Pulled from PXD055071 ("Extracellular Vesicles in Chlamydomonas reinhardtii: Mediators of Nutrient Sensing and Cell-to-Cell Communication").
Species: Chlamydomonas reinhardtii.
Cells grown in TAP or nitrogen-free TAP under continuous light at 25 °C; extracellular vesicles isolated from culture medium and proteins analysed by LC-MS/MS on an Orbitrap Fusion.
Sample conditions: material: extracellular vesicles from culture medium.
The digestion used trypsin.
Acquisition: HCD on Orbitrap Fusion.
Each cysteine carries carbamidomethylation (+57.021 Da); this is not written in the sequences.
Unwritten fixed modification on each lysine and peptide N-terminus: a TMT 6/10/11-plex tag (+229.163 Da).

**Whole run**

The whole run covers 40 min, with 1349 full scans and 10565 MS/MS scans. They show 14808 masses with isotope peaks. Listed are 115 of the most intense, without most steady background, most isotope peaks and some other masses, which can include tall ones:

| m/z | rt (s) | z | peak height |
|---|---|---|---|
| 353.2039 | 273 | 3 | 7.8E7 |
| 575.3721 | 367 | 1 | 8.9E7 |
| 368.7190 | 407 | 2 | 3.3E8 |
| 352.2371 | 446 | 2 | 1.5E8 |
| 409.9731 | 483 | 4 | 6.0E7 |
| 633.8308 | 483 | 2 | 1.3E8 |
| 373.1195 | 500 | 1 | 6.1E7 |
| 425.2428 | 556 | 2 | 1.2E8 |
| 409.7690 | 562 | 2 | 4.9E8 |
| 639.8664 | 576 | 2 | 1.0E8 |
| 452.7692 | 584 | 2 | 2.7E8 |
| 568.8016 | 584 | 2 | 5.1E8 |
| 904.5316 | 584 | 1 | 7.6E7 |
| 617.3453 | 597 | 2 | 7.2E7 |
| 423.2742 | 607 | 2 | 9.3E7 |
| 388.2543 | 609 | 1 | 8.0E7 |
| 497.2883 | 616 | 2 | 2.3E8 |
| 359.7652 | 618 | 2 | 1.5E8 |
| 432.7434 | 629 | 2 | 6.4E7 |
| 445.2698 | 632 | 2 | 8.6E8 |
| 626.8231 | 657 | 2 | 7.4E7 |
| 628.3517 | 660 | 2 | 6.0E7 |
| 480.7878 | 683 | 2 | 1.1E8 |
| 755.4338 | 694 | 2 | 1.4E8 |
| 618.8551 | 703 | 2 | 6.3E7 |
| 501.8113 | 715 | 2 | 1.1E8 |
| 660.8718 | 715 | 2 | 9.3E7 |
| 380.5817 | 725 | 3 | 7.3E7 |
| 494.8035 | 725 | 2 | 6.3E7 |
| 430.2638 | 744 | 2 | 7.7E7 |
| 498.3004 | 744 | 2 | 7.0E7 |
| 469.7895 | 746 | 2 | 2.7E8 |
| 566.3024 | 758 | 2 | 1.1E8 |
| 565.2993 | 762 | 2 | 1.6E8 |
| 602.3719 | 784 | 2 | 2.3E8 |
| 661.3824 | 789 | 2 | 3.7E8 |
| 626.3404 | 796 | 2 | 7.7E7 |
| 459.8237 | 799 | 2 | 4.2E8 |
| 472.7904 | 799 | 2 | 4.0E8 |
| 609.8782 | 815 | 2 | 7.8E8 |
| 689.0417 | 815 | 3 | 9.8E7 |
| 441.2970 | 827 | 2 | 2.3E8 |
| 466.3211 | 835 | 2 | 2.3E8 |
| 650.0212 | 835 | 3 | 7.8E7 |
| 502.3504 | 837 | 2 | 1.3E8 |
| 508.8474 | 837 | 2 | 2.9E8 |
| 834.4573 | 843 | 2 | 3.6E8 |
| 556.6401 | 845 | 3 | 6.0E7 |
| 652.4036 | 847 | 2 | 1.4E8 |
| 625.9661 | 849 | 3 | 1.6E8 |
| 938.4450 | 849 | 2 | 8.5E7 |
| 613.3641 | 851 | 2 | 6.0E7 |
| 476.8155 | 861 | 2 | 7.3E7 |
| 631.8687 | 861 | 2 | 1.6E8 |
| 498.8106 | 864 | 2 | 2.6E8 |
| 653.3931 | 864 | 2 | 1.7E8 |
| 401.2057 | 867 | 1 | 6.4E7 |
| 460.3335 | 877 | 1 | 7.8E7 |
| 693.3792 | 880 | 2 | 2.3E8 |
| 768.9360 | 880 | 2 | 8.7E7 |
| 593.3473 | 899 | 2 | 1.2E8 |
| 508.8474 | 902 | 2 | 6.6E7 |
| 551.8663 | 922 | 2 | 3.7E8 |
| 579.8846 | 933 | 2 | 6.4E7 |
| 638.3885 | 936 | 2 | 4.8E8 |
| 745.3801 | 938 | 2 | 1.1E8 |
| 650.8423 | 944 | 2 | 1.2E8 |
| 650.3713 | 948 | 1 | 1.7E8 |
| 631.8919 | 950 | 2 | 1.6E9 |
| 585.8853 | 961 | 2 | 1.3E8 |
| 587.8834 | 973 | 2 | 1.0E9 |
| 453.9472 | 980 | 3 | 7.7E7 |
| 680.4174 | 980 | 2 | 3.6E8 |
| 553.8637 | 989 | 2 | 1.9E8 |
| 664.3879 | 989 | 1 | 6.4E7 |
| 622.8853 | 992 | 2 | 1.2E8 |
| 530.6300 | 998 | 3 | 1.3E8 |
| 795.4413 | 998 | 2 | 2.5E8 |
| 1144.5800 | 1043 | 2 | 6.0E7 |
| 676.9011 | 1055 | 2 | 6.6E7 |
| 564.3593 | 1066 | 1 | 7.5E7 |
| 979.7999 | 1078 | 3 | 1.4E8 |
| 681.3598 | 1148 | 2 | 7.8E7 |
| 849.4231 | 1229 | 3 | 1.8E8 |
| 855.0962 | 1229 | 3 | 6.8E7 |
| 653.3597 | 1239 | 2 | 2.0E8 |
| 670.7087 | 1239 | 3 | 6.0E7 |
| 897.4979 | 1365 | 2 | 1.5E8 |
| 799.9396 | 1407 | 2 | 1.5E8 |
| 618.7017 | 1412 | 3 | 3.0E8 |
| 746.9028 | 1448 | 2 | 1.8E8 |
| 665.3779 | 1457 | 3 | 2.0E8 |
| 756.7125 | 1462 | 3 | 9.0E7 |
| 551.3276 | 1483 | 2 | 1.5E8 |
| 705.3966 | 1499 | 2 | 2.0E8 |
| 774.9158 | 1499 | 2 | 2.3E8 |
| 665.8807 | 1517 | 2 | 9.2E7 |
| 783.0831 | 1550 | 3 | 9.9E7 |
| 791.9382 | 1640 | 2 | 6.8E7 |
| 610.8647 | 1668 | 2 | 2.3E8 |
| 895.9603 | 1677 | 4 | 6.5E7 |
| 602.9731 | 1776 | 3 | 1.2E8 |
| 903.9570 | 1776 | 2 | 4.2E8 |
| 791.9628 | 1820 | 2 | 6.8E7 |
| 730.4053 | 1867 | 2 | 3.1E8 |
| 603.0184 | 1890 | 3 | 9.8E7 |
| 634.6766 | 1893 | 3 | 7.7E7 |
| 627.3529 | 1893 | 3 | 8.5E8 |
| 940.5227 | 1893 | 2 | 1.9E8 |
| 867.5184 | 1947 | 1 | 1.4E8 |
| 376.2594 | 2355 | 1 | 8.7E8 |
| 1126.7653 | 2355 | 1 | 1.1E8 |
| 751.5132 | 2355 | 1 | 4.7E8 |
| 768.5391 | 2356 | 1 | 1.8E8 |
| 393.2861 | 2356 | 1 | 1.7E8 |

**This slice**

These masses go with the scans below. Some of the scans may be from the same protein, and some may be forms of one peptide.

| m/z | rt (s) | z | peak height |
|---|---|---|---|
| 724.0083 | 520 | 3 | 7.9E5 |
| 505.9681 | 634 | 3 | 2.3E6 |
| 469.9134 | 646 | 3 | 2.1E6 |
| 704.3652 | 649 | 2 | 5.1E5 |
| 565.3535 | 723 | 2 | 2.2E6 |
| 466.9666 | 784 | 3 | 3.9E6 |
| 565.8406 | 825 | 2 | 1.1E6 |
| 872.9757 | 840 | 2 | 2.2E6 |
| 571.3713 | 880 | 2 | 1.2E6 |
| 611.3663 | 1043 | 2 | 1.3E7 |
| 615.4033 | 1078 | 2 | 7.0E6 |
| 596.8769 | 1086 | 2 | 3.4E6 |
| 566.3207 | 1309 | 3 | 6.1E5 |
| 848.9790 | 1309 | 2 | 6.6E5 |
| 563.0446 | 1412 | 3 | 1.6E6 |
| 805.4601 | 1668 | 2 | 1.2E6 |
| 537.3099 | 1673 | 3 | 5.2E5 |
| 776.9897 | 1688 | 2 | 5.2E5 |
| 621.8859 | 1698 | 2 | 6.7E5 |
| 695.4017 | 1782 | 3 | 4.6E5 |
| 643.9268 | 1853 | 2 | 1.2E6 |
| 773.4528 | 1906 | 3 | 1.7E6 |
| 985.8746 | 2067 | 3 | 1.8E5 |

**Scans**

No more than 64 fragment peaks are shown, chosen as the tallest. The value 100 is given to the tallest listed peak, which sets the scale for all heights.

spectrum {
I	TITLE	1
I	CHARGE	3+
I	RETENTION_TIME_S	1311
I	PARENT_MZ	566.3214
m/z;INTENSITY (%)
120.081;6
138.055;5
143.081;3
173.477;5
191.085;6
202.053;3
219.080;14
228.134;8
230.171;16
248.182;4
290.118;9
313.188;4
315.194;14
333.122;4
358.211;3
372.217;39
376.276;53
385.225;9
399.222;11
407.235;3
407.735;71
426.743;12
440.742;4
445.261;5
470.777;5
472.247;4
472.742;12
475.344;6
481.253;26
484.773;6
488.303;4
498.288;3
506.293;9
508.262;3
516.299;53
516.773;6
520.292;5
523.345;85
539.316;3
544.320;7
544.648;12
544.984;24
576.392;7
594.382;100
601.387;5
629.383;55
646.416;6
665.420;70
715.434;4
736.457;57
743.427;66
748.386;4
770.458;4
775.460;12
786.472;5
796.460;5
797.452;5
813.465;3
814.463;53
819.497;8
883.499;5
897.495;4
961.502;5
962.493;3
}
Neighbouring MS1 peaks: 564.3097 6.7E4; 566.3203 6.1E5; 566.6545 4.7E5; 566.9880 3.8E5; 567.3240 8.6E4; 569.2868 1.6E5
Ions assigned: 376.276 y1, 523.345 y2, 594.382 y3, 665.420 y4, 736.457 y5, 883.499 y6, 445.261 b3, 516.299 b4, 629.383 b5, 743.427 b6, 814.463 b7, 961.502 b8, 819.497 y6-CH4SO, 498.288 b4-H2O, 796.460 b7-H2O, 897.495 b8-CH4SO, 488.303 a4, 601.387 a5, 715.434 a6, 786.472 a7, 544.984 prec-CH4SO³⁺, 143.081 int. AA, 191.085 int. AM(+15.99)-CO, 219.080 int. AM(+15.99), 228.134 int. LN, 290.118 int. AM(+15.99)A, 333.122 int. NAM(+15.99), 120.081 immonium F, 230.171 tag ion
Best hit: AGSALNAM(+15.99)AAAFK
ID confidence: almost certain

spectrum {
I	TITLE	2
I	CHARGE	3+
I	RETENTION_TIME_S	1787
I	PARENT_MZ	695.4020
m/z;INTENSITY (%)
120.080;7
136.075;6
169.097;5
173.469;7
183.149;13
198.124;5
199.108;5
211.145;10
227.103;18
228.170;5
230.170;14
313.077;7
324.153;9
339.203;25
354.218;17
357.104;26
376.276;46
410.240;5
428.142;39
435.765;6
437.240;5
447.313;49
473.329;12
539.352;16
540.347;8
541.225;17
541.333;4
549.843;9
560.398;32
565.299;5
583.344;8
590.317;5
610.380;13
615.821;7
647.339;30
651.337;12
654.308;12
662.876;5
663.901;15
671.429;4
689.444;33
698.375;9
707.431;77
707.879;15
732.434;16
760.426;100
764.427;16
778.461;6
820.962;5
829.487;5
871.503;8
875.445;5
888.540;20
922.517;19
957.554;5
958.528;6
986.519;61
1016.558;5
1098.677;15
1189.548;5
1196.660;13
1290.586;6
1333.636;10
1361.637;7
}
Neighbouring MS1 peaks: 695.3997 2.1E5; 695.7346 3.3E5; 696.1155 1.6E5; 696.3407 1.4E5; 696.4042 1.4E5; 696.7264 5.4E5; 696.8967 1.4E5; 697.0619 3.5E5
Ions assigned: 376.276 y1, 447.313 y2, 560.398 y3, 689.444 y4, 888.540 y6, 1098.677 y8, 549.843 y8²⁺, 662.876 y10²⁺, 590.317 b4, 647.339 b5, 760.426 b6, 986.519 b8, 1196.660 b10, 671.429 y4-H2O, 871.503 y6-NH3, 435.765 y6-H2O²⁺, 541.333 y8-NH3²⁺, 583.344 b5-CH4SO, 922.517 b8-CH4SO, 732.434 a6, 958.528 a8, 183.149 int. LP-CO, 199.108 int. PE-CO, 211.145 int. LP, 227.103 int. PE, 324.153 int. PEP, 339.203 int. PLQ, 410.240 int. PLQA, 437.240 int. LPEP, 565.299 int. PEPLQ, 230.170 tag ion
Best hit: AAM(+15.99)AGLPEPLQAELAK
ID confidence: almost certain

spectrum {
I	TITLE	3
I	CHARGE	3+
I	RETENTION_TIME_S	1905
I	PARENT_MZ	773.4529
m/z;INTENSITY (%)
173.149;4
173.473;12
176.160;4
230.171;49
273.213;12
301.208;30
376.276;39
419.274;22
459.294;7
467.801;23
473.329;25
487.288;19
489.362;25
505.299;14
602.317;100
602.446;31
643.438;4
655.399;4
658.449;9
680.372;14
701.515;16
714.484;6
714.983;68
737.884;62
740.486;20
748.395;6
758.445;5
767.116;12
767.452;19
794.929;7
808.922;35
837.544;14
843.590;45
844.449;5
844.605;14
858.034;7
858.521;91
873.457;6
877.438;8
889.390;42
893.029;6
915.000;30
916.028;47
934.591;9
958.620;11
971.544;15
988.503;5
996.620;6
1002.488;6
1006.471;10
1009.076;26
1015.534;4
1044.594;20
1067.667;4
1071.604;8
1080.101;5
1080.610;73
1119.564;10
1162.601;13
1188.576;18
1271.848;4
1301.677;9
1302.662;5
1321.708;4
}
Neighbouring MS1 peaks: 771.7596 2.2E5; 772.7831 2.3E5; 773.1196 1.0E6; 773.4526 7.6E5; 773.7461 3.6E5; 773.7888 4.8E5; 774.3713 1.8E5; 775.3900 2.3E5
Ions assigned: 376.276 y1, 489.362 y2, 602.446 y3, 701.515 y4, 843.590 y6, 958.620 y7, 714.983 y9²⁺, 858.521 y12²⁺, 916.028 y13²⁺, 1009.076 y14²⁺, 301.208 b1, 487.288 b2, 602.317 b3, 889.390 b6, 680.372 b8²⁺, 737.884 b9²⁺, 808.922 b11²⁺, 915.000 b13²⁺, 971.544 b14²⁺, 273.213 a1, 459.294 a2, 767.116 prec-H2O³⁺, 767.452 prec-NH3³⁺, 230.171 tag ion
Best hit: AWN(+0.98)GDDIKDAAVLIK isolated at M+1
ID confidence: highly likely

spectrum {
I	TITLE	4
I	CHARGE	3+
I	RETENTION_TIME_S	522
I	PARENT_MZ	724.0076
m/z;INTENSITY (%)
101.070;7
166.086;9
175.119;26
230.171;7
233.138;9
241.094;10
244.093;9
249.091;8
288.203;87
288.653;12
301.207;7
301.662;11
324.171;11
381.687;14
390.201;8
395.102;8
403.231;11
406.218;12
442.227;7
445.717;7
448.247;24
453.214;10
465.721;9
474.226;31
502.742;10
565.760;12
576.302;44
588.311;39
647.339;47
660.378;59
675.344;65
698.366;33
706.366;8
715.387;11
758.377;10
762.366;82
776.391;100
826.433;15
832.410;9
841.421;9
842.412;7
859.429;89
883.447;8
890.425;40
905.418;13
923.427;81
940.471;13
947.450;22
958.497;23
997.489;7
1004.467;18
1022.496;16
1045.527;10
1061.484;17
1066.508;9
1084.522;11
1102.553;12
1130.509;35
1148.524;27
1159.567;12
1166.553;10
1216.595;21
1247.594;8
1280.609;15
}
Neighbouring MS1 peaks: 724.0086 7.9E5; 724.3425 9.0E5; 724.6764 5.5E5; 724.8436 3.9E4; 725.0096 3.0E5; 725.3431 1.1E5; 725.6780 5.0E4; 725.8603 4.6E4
Ions assigned: 175.119 y1, 288.203 y2, 403.231 y3, 588.311 y5, 675.344 y6, 776.391 y7, 923.427 y8, 1022.496 y9, 1166.553 y11, 301.207 b1, 448.247 b2, 576.302 b3, 647.339 b4, 762.366 b5, 890.425 b6, 947.450 b7, 1004.467 b8, 1061.484 b9, 1148.524 b10, 1247.594 b11, 758.377 y7-H2O, 859.429 y8-CH4SO, 905.418 y8-H2O, 453.214 y8-H2O²⁺, 958.497 y9-CH4SO, 502.742 y9-H2O²⁺, 1045.527 y10-CH4SO, 1102.553 y11-CH4SO, 1159.567 y12-CH4SO, 1216.595 y13-CH4SO, 698.366 b5-CH4SO, 883.447 b7-CH4SO, 940.471 b8-CH4SO, 997.489 b9-CH4SO, 1084.522 b10-CH4SO, 1130.509 b10-H2O, 244.093 int. DQ, 249.091 int. M(+15.99)T, 101.070 immonium Q, 230.171 tag ion
Best hit: AM(+15.99)QADQGGGSVM(+15.99)TSGQDIR
ID confidence: almost certain

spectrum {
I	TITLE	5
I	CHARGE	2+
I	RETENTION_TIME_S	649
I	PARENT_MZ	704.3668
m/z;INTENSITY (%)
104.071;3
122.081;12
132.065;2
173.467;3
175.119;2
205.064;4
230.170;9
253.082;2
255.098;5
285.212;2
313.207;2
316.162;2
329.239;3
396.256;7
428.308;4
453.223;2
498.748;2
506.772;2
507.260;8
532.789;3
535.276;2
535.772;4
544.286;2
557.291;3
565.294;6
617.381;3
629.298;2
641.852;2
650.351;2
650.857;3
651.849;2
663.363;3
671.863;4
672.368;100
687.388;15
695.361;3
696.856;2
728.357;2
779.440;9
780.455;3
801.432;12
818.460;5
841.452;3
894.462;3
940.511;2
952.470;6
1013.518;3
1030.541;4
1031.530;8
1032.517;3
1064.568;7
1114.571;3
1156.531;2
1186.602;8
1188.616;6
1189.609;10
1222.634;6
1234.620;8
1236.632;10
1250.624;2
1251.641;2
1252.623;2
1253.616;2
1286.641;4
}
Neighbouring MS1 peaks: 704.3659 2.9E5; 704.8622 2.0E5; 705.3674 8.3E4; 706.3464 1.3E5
Ions assigned: 175.119 y1, 779.440 y7, 894.462 y8, 1031.530 y9, 629.298 b3, 453.223 b5²⁺, 316.162 y3-NH3, 1013.518 y9-H2O, 507.260 y9-H2O²⁺, 565.294 b3-CH4SO, 728.357 b4-CH4SO, 940.511 b6-CH4SO, 672.368 prec-CH4SO²⁺, 695.361 prec-H2O²⁺, 230.170 tag ion
Best hit: M(+15.99)HDYLVATGR
ID confidence: highly likely

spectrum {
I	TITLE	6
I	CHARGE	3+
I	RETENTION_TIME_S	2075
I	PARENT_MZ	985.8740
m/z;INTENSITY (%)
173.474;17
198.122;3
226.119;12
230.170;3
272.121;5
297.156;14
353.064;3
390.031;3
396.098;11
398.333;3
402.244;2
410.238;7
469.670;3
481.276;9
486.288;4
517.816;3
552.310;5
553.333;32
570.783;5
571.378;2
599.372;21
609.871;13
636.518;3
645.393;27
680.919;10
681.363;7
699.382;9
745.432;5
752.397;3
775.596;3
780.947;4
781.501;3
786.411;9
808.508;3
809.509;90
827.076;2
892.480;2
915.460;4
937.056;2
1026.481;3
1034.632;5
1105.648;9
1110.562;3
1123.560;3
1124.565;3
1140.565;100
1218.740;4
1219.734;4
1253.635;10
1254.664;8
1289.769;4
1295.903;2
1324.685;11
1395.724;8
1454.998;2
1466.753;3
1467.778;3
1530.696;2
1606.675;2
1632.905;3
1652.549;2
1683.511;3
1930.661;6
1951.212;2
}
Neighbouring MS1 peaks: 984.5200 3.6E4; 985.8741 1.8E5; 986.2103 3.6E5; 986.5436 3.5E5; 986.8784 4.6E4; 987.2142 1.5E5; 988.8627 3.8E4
Ions assigned: 402.244 y3, 699.382 y6, 786.411 y7, 915.460 y8, 1140.565 y10, 570.783 y10²⁺, 1253.635 y11, 1324.685 y12, 1395.724 y13, 1466.753 y14, 486.288 b3, 599.372 b4, 809.509 b6, 1034.632 b8, 1105.648 b9, 1218.740 b10, 1289.769 b11, 681.363 y6-H2O, 1026.481 y9-NH3, 1123.560 y10-NH3, 571.378 a4, 198.122 int. PQ-CO, 226.119 int. PQ, 297.156 int. PQA, 410.238 int. IPQA, 481.276 int. PQALA, 552.310 int. PQALAA, 230.170 tag ion, 1124.565 y10-NH3 isotope, 1219.734 b10 isotope
Best hit: AANIPIPQALAAEAAALPQESPAEVQR
ID confidence: almost certain

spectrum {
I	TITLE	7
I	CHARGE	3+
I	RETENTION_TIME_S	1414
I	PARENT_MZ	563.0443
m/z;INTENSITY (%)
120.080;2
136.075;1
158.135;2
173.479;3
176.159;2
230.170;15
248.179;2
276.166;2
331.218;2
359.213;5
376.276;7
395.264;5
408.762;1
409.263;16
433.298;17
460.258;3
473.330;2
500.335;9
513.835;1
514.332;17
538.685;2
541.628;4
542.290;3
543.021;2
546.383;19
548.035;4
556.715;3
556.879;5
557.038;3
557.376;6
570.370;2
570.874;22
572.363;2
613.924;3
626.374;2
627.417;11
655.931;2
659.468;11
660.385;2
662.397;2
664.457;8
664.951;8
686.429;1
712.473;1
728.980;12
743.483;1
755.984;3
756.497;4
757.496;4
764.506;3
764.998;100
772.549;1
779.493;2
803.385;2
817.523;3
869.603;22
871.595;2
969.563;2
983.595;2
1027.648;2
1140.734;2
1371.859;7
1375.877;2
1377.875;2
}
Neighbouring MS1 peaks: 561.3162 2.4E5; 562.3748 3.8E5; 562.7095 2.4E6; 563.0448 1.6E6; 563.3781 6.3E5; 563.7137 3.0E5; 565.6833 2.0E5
Ions assigned: 376.276 y1, 433.298 y2, 546.383 y3, 659.468 y4, 772.549 y5, 869.603 y6, 664.457 y8²⁺, 359.213 b1, 460.258 b2, 817.523 b3, 409.263 b3²⁺, 1027.648 b5, 514.332 b5²⁺, 1140.734 b6, 570.874 b6²⁺, 627.417 b7²⁺, 655.931 b8²⁺, 331.218 a1, 557.038 prec-NH3³⁺, 230.170 tag ion, 557.376 prec-NH3³⁺ isotope
Best hit: ETKPLLLGK isolated at M+1
ID confidence: almost certain

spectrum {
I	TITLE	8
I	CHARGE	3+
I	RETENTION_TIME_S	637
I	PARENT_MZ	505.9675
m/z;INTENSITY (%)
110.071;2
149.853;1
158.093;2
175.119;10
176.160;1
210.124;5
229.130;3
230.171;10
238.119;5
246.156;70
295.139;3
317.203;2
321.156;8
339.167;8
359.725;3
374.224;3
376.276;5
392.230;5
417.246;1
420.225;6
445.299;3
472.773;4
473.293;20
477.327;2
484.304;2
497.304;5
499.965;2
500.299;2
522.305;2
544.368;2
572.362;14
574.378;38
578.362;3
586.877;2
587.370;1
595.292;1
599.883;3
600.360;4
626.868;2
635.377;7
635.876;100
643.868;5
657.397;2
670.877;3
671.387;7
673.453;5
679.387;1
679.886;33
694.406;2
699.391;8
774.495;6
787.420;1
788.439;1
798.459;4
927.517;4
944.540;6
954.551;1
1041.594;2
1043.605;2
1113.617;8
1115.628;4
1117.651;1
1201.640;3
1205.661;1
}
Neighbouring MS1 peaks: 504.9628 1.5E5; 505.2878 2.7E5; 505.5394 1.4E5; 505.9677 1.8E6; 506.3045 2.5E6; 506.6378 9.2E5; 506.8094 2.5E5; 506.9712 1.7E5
Ions assigned: 175.119 y1, 246.156 y2, 359.725 y4²⁺, 944.540 y6, 472.773 y6²⁺, 1043.605 y7, 522.305 y7²⁺, 317.203 b1, 374.224 b2, 473.293 b3, 572.362 b4, 798.459 b6, 578.362 b7²⁺, 635.876 b8²⁺, 671.387 b9²⁺, 158.093 y1-NH3, 229.130 y2-NH3, 927.517 y6-NH3, 626.868 b8-H2O²⁺, 445.299 a3, 544.368 a4, 499.965 prec-H2O³⁺, 699.391 int. PEKD, 230.171 tag ion, 500.299 prec-H2O³⁺ isotope
Best hit: SGVVPEKDAR
ID confidence: almost certain

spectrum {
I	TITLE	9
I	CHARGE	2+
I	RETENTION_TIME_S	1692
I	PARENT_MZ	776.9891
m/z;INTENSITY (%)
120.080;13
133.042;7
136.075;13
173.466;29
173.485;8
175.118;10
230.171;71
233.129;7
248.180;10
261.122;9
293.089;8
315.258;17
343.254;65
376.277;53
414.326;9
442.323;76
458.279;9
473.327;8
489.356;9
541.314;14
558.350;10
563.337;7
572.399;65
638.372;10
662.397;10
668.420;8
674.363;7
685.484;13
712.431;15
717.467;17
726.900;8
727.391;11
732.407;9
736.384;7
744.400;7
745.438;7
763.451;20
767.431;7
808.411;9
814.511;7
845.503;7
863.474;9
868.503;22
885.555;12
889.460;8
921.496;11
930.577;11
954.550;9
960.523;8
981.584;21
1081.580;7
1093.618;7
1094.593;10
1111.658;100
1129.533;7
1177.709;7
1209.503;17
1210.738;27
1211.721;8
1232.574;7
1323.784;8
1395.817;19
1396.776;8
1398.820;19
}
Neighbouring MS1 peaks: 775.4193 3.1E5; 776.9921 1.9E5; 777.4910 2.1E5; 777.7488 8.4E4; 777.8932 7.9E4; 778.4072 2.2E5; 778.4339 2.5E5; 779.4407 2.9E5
Ions assigned: 376.277 y1, 572.399 y3, 685.484 y4, 885.555 y6, 1111.658 y8, 1210.738 y9, 343.254 b1, 442.323 b2, 668.420 b4, 868.503 b6, 981.584 b7, 1177.709 b9, 315.258 a1, 414.326 a2, 230.171 tag ion
Best hit: IVPEAELPVK
ID confidence: almost certain

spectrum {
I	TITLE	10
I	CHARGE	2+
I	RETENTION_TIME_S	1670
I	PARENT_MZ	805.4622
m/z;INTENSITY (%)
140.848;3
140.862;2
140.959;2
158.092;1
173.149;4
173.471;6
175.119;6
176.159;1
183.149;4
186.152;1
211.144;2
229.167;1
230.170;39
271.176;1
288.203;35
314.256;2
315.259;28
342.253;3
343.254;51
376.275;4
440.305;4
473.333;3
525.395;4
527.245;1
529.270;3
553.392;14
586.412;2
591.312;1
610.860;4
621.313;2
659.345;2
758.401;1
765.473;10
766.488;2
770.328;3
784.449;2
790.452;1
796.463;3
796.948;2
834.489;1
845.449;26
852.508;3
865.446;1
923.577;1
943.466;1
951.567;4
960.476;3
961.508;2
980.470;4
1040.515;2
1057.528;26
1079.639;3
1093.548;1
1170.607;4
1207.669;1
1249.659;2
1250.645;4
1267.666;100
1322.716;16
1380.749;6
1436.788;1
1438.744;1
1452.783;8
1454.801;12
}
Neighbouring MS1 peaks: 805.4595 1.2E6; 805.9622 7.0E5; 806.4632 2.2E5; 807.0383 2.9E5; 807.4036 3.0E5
Ions assigned: 175.119 y1, 288.203 y2, 659.345 y5, 845.449 y7, 960.476 y8, 1057.528 y9, 529.270 y9²⁺, 1170.607 y10, 1267.666 y11, 343.254 b1, 440.305 b2, 553.392 b3, 765.473 b5, 852.508 b6, 951.567 b7, 1079.639 b8, 1322.716 b10, 158.092 y1-NH3, 271.176 y2-NH3, 1040.515 y9-NH3, 1249.659 y11-H2O, 1250.645 y11-NH3, 834.489 b6-H2O, 315.259 a1, 525.395 a3, 923.577 a7, 796.463 prec-H2O²⁺, 796.948 prec-NH3²⁺, 183.149 int. PL-CO, 211.144 int. PL, 527.245 int. PDSVQ, 230.170 tag ion
Best hit: LPLPDSVQQDLR
ID confidence: almost certain

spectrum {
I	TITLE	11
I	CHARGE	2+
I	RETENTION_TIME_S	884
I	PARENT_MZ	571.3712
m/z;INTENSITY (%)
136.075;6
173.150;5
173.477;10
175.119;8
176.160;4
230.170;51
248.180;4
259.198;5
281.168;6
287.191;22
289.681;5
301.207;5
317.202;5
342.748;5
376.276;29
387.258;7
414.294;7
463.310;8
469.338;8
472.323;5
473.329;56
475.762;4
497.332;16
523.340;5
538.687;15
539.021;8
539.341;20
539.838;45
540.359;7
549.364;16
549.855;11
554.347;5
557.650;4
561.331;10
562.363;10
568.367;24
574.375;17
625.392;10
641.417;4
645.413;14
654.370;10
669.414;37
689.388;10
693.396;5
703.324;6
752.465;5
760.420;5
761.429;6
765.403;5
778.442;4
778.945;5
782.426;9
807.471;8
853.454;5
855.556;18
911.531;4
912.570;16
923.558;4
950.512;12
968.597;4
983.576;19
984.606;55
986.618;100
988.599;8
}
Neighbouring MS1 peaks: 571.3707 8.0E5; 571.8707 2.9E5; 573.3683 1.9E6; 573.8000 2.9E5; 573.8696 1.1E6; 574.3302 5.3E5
Ions assigned: 376.276 y1, 473.329 y2, 574.375 y3, 645.413 y4, 855.556 y6, 287.191 b1, 497.332 b3, 568.367 b4, 669.414 b5, 259.198 a1, 469.338 a3, 641.417 a5, 562.363 prec-H2O²⁺, 230.170 tag ion
Best hit: GPLATPK
ID confidence: more likely than not

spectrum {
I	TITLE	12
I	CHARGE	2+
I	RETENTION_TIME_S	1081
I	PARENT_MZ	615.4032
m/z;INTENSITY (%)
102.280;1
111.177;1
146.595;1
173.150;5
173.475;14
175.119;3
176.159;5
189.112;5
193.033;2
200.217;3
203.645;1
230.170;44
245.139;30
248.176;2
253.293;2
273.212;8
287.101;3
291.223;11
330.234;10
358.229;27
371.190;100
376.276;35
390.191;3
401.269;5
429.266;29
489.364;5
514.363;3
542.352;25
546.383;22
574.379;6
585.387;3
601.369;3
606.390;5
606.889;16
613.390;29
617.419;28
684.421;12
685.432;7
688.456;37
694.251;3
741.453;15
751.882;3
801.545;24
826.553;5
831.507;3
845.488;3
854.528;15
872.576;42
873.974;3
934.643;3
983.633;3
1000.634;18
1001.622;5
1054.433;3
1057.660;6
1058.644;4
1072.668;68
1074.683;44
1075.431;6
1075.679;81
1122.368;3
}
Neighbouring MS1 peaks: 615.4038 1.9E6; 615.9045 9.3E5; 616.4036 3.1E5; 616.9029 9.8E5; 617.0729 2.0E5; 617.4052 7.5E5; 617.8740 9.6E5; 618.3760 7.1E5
Ions assigned: 376.276 y1, 489.364 y2, 546.383 y3, 617.419 y4, 688.456 y5, 801.545 y6, 401.269 y6²⁺, 872.576 y7, 358.229 b1, 429.266 b2, 542.352 b3, 613.390 b4, 684.421 b5, 741.453 b6, 854.528 b7, 330.234 a1, 514.363 a3, 606.390 prec-H2O²⁺, 606.889 prec-NH3²⁺, 230.170 tag ion
Best hit: QALAAGIK
ID confidence: almost certain

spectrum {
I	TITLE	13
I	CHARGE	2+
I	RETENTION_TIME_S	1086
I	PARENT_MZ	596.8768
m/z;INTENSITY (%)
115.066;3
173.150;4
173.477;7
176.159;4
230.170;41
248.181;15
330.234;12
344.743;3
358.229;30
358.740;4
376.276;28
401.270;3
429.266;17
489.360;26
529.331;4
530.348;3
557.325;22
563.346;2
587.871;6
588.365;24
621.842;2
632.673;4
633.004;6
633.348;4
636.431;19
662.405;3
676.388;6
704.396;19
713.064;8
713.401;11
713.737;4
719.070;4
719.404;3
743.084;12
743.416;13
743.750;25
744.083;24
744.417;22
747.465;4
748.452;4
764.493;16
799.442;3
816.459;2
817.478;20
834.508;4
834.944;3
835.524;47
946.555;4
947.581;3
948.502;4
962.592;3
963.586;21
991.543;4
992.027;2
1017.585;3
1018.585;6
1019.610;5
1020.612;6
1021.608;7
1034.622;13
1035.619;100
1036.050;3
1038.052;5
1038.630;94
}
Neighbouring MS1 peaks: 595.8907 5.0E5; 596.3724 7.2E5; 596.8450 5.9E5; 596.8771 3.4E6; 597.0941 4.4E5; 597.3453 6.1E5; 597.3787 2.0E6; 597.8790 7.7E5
Ions assigned: 376.276 y1, 764.493 y5, 835.524 y6, 358.229 b2, 429.266 b3, 817.478 b7, 747.465 y5-NH3, 330.234 a2, 401.270 a3, 587.871 prec-H2O²⁺, 588.365 prec-NH3²⁺, 230.170 tag ion
Best hit: GAAGFLAK
ID confidence: less likely
Not ruled out: GAAGFALK - less likely
The order of two neighbouring residues is in doubt.

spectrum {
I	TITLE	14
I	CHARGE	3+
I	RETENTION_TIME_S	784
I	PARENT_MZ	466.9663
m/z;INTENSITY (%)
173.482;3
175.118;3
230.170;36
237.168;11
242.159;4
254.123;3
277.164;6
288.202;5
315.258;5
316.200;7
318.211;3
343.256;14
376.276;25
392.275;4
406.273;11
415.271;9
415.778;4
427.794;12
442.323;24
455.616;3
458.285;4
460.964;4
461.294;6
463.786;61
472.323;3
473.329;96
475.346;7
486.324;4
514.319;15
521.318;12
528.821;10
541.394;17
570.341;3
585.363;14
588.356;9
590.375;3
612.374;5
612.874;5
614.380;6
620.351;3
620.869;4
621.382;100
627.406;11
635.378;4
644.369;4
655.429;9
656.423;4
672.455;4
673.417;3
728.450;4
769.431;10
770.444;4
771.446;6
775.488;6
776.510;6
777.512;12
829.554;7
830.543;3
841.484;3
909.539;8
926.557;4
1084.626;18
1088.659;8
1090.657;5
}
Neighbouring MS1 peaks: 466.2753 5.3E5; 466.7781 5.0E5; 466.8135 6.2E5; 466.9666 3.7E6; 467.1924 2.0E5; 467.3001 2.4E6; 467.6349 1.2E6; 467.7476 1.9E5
Ions assigned: 376.276 y1, 473.329 y2, 237.168 y2²⁺, 588.356 y3, 528.821 y7²⁺, 343.256 b1, 442.323 b2, 541.394 b3, 655.429 b4, 406.273 b5²⁺, 926.557 b6, 463.786 b6²⁺, 570.341 y3-H2O, 909.539 b6-NH3, 315.258 a1, 460.964 prec-H2O³⁺, 461.294 prec-NH3³⁺, 230.170 tag ion
Best hit: LVVNRDPK
ID confidence: almost certain

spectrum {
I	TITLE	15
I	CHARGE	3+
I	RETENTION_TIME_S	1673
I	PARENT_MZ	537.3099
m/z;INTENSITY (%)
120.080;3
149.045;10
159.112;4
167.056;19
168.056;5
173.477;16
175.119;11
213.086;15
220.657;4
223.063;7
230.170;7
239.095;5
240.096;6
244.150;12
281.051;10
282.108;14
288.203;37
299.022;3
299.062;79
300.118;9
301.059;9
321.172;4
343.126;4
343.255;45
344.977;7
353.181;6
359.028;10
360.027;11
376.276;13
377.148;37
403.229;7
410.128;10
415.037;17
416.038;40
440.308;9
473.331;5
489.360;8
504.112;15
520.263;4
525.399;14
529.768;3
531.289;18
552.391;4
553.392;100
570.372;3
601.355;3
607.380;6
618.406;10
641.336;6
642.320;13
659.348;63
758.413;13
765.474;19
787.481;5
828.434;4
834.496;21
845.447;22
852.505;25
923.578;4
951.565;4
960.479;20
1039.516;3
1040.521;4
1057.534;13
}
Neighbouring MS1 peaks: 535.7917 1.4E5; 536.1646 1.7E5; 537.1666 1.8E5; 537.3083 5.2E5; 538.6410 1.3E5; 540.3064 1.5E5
Same neutral mass as scan 10, at another charge and at about the same time. The peaks in common include that scan's b6, b7, y1, y2, y5, y7, y8 and y9.
Ions assigned: 175.119 y1, 288.203 y2, 403.229 y3, 531.289 y4, 659.348 y5, 758.413 y6, 845.447 y7, 960.479 y8, 1057.534 y9, 353.181 y9³⁺, 343.255 b1, 440.308 b2, 553.392 b3, 765.474 b5, 852.505 b6, 951.565 b7, 641.336 y5-H2O, 642.320 y5-NH3, 321.172 y5-H2O²⁺, 1039.516 y9-H2O, 520.263 y9-H2O²⁺, 834.496 b6-H2O, 525.399 a3, 923.578 a7, 213.086 int. PD, 282.108 int. PDS-H2O, 300.118 int. PDS, 230.170 tag ion, 1040.521 y9-H2O isotope
Best hit: LPLPDSVQQDLR
ID confidence: almost certain

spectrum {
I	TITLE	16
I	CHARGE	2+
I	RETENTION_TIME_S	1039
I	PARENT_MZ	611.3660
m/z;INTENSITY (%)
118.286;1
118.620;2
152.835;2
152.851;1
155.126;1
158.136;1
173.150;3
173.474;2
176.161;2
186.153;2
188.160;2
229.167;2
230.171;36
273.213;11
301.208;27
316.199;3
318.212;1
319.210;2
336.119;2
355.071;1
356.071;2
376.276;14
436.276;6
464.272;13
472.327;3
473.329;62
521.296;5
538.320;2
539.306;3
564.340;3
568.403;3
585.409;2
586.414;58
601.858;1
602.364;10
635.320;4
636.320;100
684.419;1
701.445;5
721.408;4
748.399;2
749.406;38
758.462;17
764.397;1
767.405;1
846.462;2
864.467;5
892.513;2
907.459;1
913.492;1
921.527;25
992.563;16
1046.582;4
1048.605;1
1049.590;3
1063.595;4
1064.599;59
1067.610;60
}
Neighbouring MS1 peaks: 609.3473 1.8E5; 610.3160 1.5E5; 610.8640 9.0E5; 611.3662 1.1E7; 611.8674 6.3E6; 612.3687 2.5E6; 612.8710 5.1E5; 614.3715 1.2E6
Ions assigned: 376.276 y1, 473.329 y2, 586.414 y3, 701.445 y4, 758.462 y5, 921.527 y6, 301.208 b1, 464.272 b2, 521.296 b3, 636.320 b4, 749.406 b5, 846.462 b6, 568.403 y3-H2O, 684.419 y4-NH3, 273.213 a1, 436.276 a2, 721.408 a5, 602.364 prec-H2O²⁺, 336.119 int. YGD, 230.171 tag ion
Best hit: AYGDLPK
ID confidence: almost certain

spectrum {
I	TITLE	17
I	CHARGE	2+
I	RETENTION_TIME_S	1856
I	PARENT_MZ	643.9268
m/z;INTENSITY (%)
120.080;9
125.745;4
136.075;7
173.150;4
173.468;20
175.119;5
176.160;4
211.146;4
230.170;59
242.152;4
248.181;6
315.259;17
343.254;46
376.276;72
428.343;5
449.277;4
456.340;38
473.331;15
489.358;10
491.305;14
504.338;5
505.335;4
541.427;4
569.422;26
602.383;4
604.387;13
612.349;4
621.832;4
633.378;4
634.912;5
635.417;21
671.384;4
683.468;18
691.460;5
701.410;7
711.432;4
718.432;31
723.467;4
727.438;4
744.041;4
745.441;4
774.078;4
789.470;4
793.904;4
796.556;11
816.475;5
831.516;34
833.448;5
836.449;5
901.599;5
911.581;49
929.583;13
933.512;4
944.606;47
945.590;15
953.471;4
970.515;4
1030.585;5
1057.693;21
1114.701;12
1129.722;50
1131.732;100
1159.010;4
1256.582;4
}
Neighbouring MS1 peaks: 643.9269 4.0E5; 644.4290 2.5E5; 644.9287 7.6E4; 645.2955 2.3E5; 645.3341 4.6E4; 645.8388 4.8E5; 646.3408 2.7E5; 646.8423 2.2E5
Ions assigned: 376.276 y1, 491.305 y2, 604.387 y3, 718.432 y4, 831.516 y5, 944.606 y6, 343.254 b1, 456.340 b2, 569.422 b3, 683.468 b4, 796.556 b5, 911.581 b6, 701.410 y4-NH3, 315.259 a1, 428.343 a2, 541.427 a3, 635.417 prec-NH3²⁺, 230.170 tag ion
Best hit: LLLNLDK
ID confidence: almost certain

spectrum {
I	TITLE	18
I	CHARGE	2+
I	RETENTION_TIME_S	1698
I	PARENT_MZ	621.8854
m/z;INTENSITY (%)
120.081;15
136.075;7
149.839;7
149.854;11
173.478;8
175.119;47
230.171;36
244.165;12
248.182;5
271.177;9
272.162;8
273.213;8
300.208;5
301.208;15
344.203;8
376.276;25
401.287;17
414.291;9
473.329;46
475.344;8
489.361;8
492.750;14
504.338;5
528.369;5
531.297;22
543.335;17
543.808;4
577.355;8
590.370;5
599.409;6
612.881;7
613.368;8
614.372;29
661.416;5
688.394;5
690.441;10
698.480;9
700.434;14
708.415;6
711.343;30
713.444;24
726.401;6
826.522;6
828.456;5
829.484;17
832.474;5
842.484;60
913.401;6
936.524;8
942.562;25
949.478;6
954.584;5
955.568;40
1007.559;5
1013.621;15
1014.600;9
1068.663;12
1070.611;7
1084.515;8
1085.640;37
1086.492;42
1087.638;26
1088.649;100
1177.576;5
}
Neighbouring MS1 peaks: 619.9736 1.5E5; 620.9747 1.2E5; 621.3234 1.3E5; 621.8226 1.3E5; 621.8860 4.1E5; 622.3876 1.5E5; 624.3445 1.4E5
Ions assigned: 175.119 y1, 401.287 y3, 700.434 y6, 829.484 y7, 942.562 y8, 301.208 b1, 414.291 b2, 543.335 b3, 614.372 b4, 713.444 b5, 842.484 b6, 955.568 b7, 271.177 y2-NH3, 273.213 a1, 612.881 prec-H2O²⁺, 613.368 prec-NH3²⁺, 230.171 tag ion
Best hit: ALEAVELIR
ID confidence: almost certain

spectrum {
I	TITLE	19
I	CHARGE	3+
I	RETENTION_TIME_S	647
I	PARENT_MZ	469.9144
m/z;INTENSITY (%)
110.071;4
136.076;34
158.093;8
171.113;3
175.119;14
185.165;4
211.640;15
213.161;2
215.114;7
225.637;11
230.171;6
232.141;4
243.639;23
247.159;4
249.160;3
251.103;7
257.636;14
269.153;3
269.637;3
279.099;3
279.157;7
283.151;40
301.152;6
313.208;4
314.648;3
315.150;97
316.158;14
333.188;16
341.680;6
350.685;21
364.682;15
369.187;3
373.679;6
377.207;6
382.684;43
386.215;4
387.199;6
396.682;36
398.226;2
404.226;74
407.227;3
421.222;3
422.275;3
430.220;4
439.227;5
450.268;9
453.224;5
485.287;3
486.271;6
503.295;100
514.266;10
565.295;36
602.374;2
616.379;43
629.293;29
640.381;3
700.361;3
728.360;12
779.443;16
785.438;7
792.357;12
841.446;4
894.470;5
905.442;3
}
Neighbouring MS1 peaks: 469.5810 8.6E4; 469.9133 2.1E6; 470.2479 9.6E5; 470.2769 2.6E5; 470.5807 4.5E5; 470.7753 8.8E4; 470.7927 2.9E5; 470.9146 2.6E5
Same neutral mass as scan 5, in a different charge state and at about the same time. Recurring here: scan 5's b3, b5²⁺, y1, y7 and y8.
Ions assigned: 175.119 y1, 232.141 y2, 333.188 y3, 404.226 y4, 503.295 y5, 616.379 y6, 779.443 y7, 894.470 y8, 377.207 b1, 514.266 b2, 257.636 b2²⁺, 629.293 b3, 315.150 b3²⁺, 792.357 b4, 396.682 b4²⁺, 905.442 b5, 453.224 b5²⁺, 158.093 y1-NH3, 215.114 y2-NH3, 316.158 y3-NH3, 386.215 y4-H2O, 387.199 y4-NH3, 485.287 y5-H2O, 243.639 y5-NH3²⁺, 439.227 y8-NH3²⁺, 450.268 b2-CH4SO, 565.295 b3-CH4SO, 728.360 b4-CH4SO, 841.446 b5-CH4SO, 486.271 a2, 171.113 int. VA, 185.165 int. LV-CO, 213.161 int. LV, 251.103 int. DY-CO, 279.099 int. DY, 110.071 immonium H, 136.076 immonium Y, 230.171 tag ion
Best hit: M(+15.99)HDYLVATGR
ID confidence: almost certain

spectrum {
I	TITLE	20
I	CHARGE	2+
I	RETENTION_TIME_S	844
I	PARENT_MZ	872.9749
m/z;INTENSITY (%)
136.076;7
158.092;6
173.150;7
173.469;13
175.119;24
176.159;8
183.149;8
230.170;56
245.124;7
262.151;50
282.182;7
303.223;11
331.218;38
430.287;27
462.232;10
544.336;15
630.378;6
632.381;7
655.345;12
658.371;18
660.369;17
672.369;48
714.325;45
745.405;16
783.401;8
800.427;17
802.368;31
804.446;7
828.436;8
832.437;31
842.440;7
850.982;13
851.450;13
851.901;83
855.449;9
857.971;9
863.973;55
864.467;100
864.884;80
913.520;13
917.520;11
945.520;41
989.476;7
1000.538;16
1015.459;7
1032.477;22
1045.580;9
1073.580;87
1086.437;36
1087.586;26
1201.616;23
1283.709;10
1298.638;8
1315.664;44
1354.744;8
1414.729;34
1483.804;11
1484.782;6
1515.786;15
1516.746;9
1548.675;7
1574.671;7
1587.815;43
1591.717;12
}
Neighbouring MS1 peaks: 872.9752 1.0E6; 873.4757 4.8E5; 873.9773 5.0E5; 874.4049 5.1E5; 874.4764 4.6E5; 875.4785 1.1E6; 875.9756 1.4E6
Ions assigned: 175.119 y1, 262.151 y2, 462.232 y4, 672.369 y6, 800.427 y7, 913.520 y8, 1000.538 y9, 1087.586 y10, 1201.616 y11, 1315.664 y12, 1414.729 y13, 331.218 b1, 430.287 b2, 544.336 b3, 658.371 b4, 745.405 b5, 832.437 b6, 945.520 b7, 1073.580 b8, 1283.709 b10, 1354.744 b11, 1483.804 b12, 158.092 y1-NH3, 245.124 y2-NH3, 655.345 y6-NH3, 783.401 y7-NH3, 1298.638 y12-NH3, 303.223 a1, 630.378 a4, 804.446 a6, 917.520 a7, 1045.580 a8, 863.973 prec-H2O²⁺, 864.467 prec-NH3²⁺, 282.182 int. PIA, 230.170 tag ion
Best hit: TVNNSSIQPIAESR
ID confidence: almost certain

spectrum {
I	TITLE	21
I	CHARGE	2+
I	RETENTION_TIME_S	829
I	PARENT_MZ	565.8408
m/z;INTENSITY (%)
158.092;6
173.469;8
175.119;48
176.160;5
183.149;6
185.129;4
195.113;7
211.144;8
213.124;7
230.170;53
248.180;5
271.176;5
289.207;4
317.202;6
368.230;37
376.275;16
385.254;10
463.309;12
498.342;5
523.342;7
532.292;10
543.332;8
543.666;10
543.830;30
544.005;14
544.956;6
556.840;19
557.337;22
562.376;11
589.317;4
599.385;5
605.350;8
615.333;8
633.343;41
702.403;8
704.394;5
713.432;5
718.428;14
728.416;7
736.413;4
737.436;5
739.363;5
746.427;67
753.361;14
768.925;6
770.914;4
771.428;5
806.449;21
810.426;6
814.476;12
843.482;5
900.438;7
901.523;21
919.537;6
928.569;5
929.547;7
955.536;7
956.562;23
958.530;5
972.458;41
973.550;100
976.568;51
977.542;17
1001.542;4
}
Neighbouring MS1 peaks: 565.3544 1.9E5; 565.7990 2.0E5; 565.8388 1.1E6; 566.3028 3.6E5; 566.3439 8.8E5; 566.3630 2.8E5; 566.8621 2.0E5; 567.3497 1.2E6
Ions assigned: 175.119 y1, 385.254 y3, 498.342 y4, 599.385 y5, 713.432 y6, 814.476 y7, 317.202 b1, 532.292 b3, 633.343 b4, 746.427 b5, 843.482 b6, 956.562 b7, 158.092 y1-NH3, 271.176 y2-NH3, 368.230 y3-NH3, 615.333 b4-H2O, 728.416 b5-H2O, 289.207 a1, 605.350 a4, 718.428 a5, 928.569 a7, 556.840 prec-H2O²⁺, 557.337 prec-NH3²⁺, 230.170 tag ion
Best hit: STNTLPLR
ID confidence: almost certain

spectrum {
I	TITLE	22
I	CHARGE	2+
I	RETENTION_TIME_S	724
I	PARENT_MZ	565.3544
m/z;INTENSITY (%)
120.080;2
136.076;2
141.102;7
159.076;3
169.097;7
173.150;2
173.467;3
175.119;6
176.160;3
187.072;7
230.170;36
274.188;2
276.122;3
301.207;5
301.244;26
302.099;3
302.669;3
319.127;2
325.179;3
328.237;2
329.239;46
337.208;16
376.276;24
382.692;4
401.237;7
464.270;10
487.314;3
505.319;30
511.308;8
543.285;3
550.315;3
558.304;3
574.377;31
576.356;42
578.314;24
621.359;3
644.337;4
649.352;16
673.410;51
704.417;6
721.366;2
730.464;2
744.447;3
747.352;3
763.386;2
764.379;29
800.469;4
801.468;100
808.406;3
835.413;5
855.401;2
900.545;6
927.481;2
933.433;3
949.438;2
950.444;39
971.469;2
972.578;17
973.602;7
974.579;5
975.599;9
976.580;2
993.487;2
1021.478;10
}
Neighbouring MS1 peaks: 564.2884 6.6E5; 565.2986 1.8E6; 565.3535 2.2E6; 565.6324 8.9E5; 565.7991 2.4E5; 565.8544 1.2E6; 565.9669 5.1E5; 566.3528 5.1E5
Ions assigned: 376.276 y1, 505.319 y2, 576.356 y3, 704.417 y5, 801.468 y6, 401.237 y6²⁺, 329.239 b1, 301.244 a1, 230.170 tag ion
Best hit: VPGAAEK
ID confidence: more likely than not

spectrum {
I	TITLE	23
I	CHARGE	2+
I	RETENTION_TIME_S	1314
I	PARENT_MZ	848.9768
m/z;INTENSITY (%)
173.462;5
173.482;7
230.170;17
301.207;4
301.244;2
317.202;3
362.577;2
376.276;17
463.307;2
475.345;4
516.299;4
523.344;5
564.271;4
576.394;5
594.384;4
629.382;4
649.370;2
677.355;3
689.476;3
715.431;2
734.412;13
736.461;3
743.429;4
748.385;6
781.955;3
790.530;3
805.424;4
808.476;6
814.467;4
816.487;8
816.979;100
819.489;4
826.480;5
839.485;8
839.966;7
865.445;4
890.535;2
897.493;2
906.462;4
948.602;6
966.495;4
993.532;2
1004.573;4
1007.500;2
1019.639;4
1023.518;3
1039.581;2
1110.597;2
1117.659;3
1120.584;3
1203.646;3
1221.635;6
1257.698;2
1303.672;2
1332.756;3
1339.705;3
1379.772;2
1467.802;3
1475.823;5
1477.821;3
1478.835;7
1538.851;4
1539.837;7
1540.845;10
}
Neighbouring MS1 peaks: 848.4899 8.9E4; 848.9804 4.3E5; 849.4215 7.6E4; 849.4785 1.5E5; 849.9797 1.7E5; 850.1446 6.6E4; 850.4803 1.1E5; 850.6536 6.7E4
The same neutral mass as scan 1, at another charge and at about the same time. The peaks in common include scan 1's b4, b5, b6, b7, y1, y2, y3 and y5.
Ions assigned: 376.276 y1, 523.344 y2, 594.384 y3, 736.461 y5, 1339.705 y11, 301.207 b1, 516.299 b4, 629.382 b5, 743.429 b6, 814.467 b7, 819.489 y6-CH4SO, 890.535 y7-CH4SO, 1004.573 y8-CH4SO, 1117.659 y9-CH4SO, 1332.756 y12-CH4SO, 1039.581 b10-CH4SO, 1303.672 b12-H2O, 715.431 a6, 816.979 prec-CH4SO²⁺, 839.966 prec-H2O²⁺, 230.170 tag ion
Best hit: AGSALNAM(+15.99)AAAFK
ID confidence: almost certain

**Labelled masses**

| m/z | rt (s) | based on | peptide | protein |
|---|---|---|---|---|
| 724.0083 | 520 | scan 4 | AM(+15.99)QADQGGGSVM(+15.99)TSGQDIR | Uncharacterized protein (A0A2K3DEL0) |
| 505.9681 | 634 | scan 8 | SGVVPEKDAR | rpoC1 |
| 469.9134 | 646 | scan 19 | M(+15.99)HDYLVATGR | Aconitate hydratase, mitochondrial (A0A2K3E7I5) |
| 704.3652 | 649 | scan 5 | M(+15.99)HDYLVATGR | Aconitate hydratase, mitochondrial (A0A2K3E7I5) |
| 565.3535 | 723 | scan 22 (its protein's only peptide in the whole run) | VPGAAEK (uncertain) | Uncharacterized protein (A0A2K3DPR9), if the peptide is right (rests on one peptide) |
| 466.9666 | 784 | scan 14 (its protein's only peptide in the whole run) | LVVNRDPK | AP complex subunit sigma (A8I7J8) (rests on one peptide) |
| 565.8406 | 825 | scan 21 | STNTLPLR | rpoC1 |
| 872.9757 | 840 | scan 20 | TVNNSSIQPIAESR | rpoC1 |
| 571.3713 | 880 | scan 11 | GPLATPK (uncertain) | Uncharacterized protein (A0A2K3DEL0), if the peptide is right |
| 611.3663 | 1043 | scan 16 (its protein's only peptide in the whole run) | AYGDLPK | KOW domain-containing protein (A8J9D9) (rests on one peptide) |
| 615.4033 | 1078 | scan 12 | QALAAGIK | Aconitate hydratase, mitochondrial (A0A2K3E7I5) |
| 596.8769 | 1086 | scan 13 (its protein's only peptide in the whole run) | GAAGFLAK (only a guess) | U-box domain-containing protein (A0A2K3D1C2), if the peptide is right (rests on one peptide) |
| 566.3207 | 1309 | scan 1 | AGSALNAM(+15.99)AAAFK | Aconitate hydratase, mitochondrial (A0A2K3E7I5) |
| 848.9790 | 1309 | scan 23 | AGSALNAM(+15.99)AAAFK | Aconitate hydratase, mitochondrial (A0A2K3E7I5) |
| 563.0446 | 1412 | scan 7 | ETKPLLLGK isolated at M+1 | rpoC1 |
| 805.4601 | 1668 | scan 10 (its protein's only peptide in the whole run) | LPLPDSVQQDLR | NSG7 (rests on one peptide) |
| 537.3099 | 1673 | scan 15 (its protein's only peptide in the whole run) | LPLPDSVQQDLR | NSG7 (rests on one peptide) |
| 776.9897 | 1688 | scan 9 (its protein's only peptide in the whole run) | IVPEAELPVK | serine--tRNA ligase (A0A2K3E0P9) (rests on one peptide) |
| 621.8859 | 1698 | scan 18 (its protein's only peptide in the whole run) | ALEAVELIR | Cytochrome P450 (A0A2K3DHB8) (rests on one peptide) |
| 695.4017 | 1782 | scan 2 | AAM(+15.99)AGLPEPLQAELAK | Uncharacterized protein (A0A2K3DEL0) |
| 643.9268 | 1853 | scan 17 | LLLNLDK | Uncharacterized protein (A0A2K3DEL0) |
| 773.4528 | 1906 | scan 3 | AWN(+0.98)GDDIKDAAVLIK isolated at M+1 | Aconitate hydratase, mitochondrial (A0A2K3E7I5) |
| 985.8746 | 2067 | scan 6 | AANIPIPQALAAEAAALPQESPAEVQR | Uncharacterized protein (A0A2K3DEL0) |

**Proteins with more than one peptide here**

- Scans 1, 3, 5, 12, 19 and 23: 4 peptides of Aconitate hydratase, mitochondrial (CHLRE_01g042750v5, A0A2K3E7I5). These scans cover residues 344-353, 443-450, 617-631 and 812-824 of its 828 residues.
- Scans 2, 4, 6 and 17: 4 peptides of Uncharacterized protein (CHLRE_09g395769v5, A0A2K3DEL0). These scans cover residues 298-316, 632-638, 2397-2423 and 2452-2467 of its 3304 residues. Scan 11 may belong here too.
- Scans 7, 8, 20 and 21: 4 peptides of DNA-directed RNA polymerase subunit (rpoC1, A0A218N8D6). These scans cover residues 154-162, 298-311, 435-442 and 1502-1511 of its 1932 residues.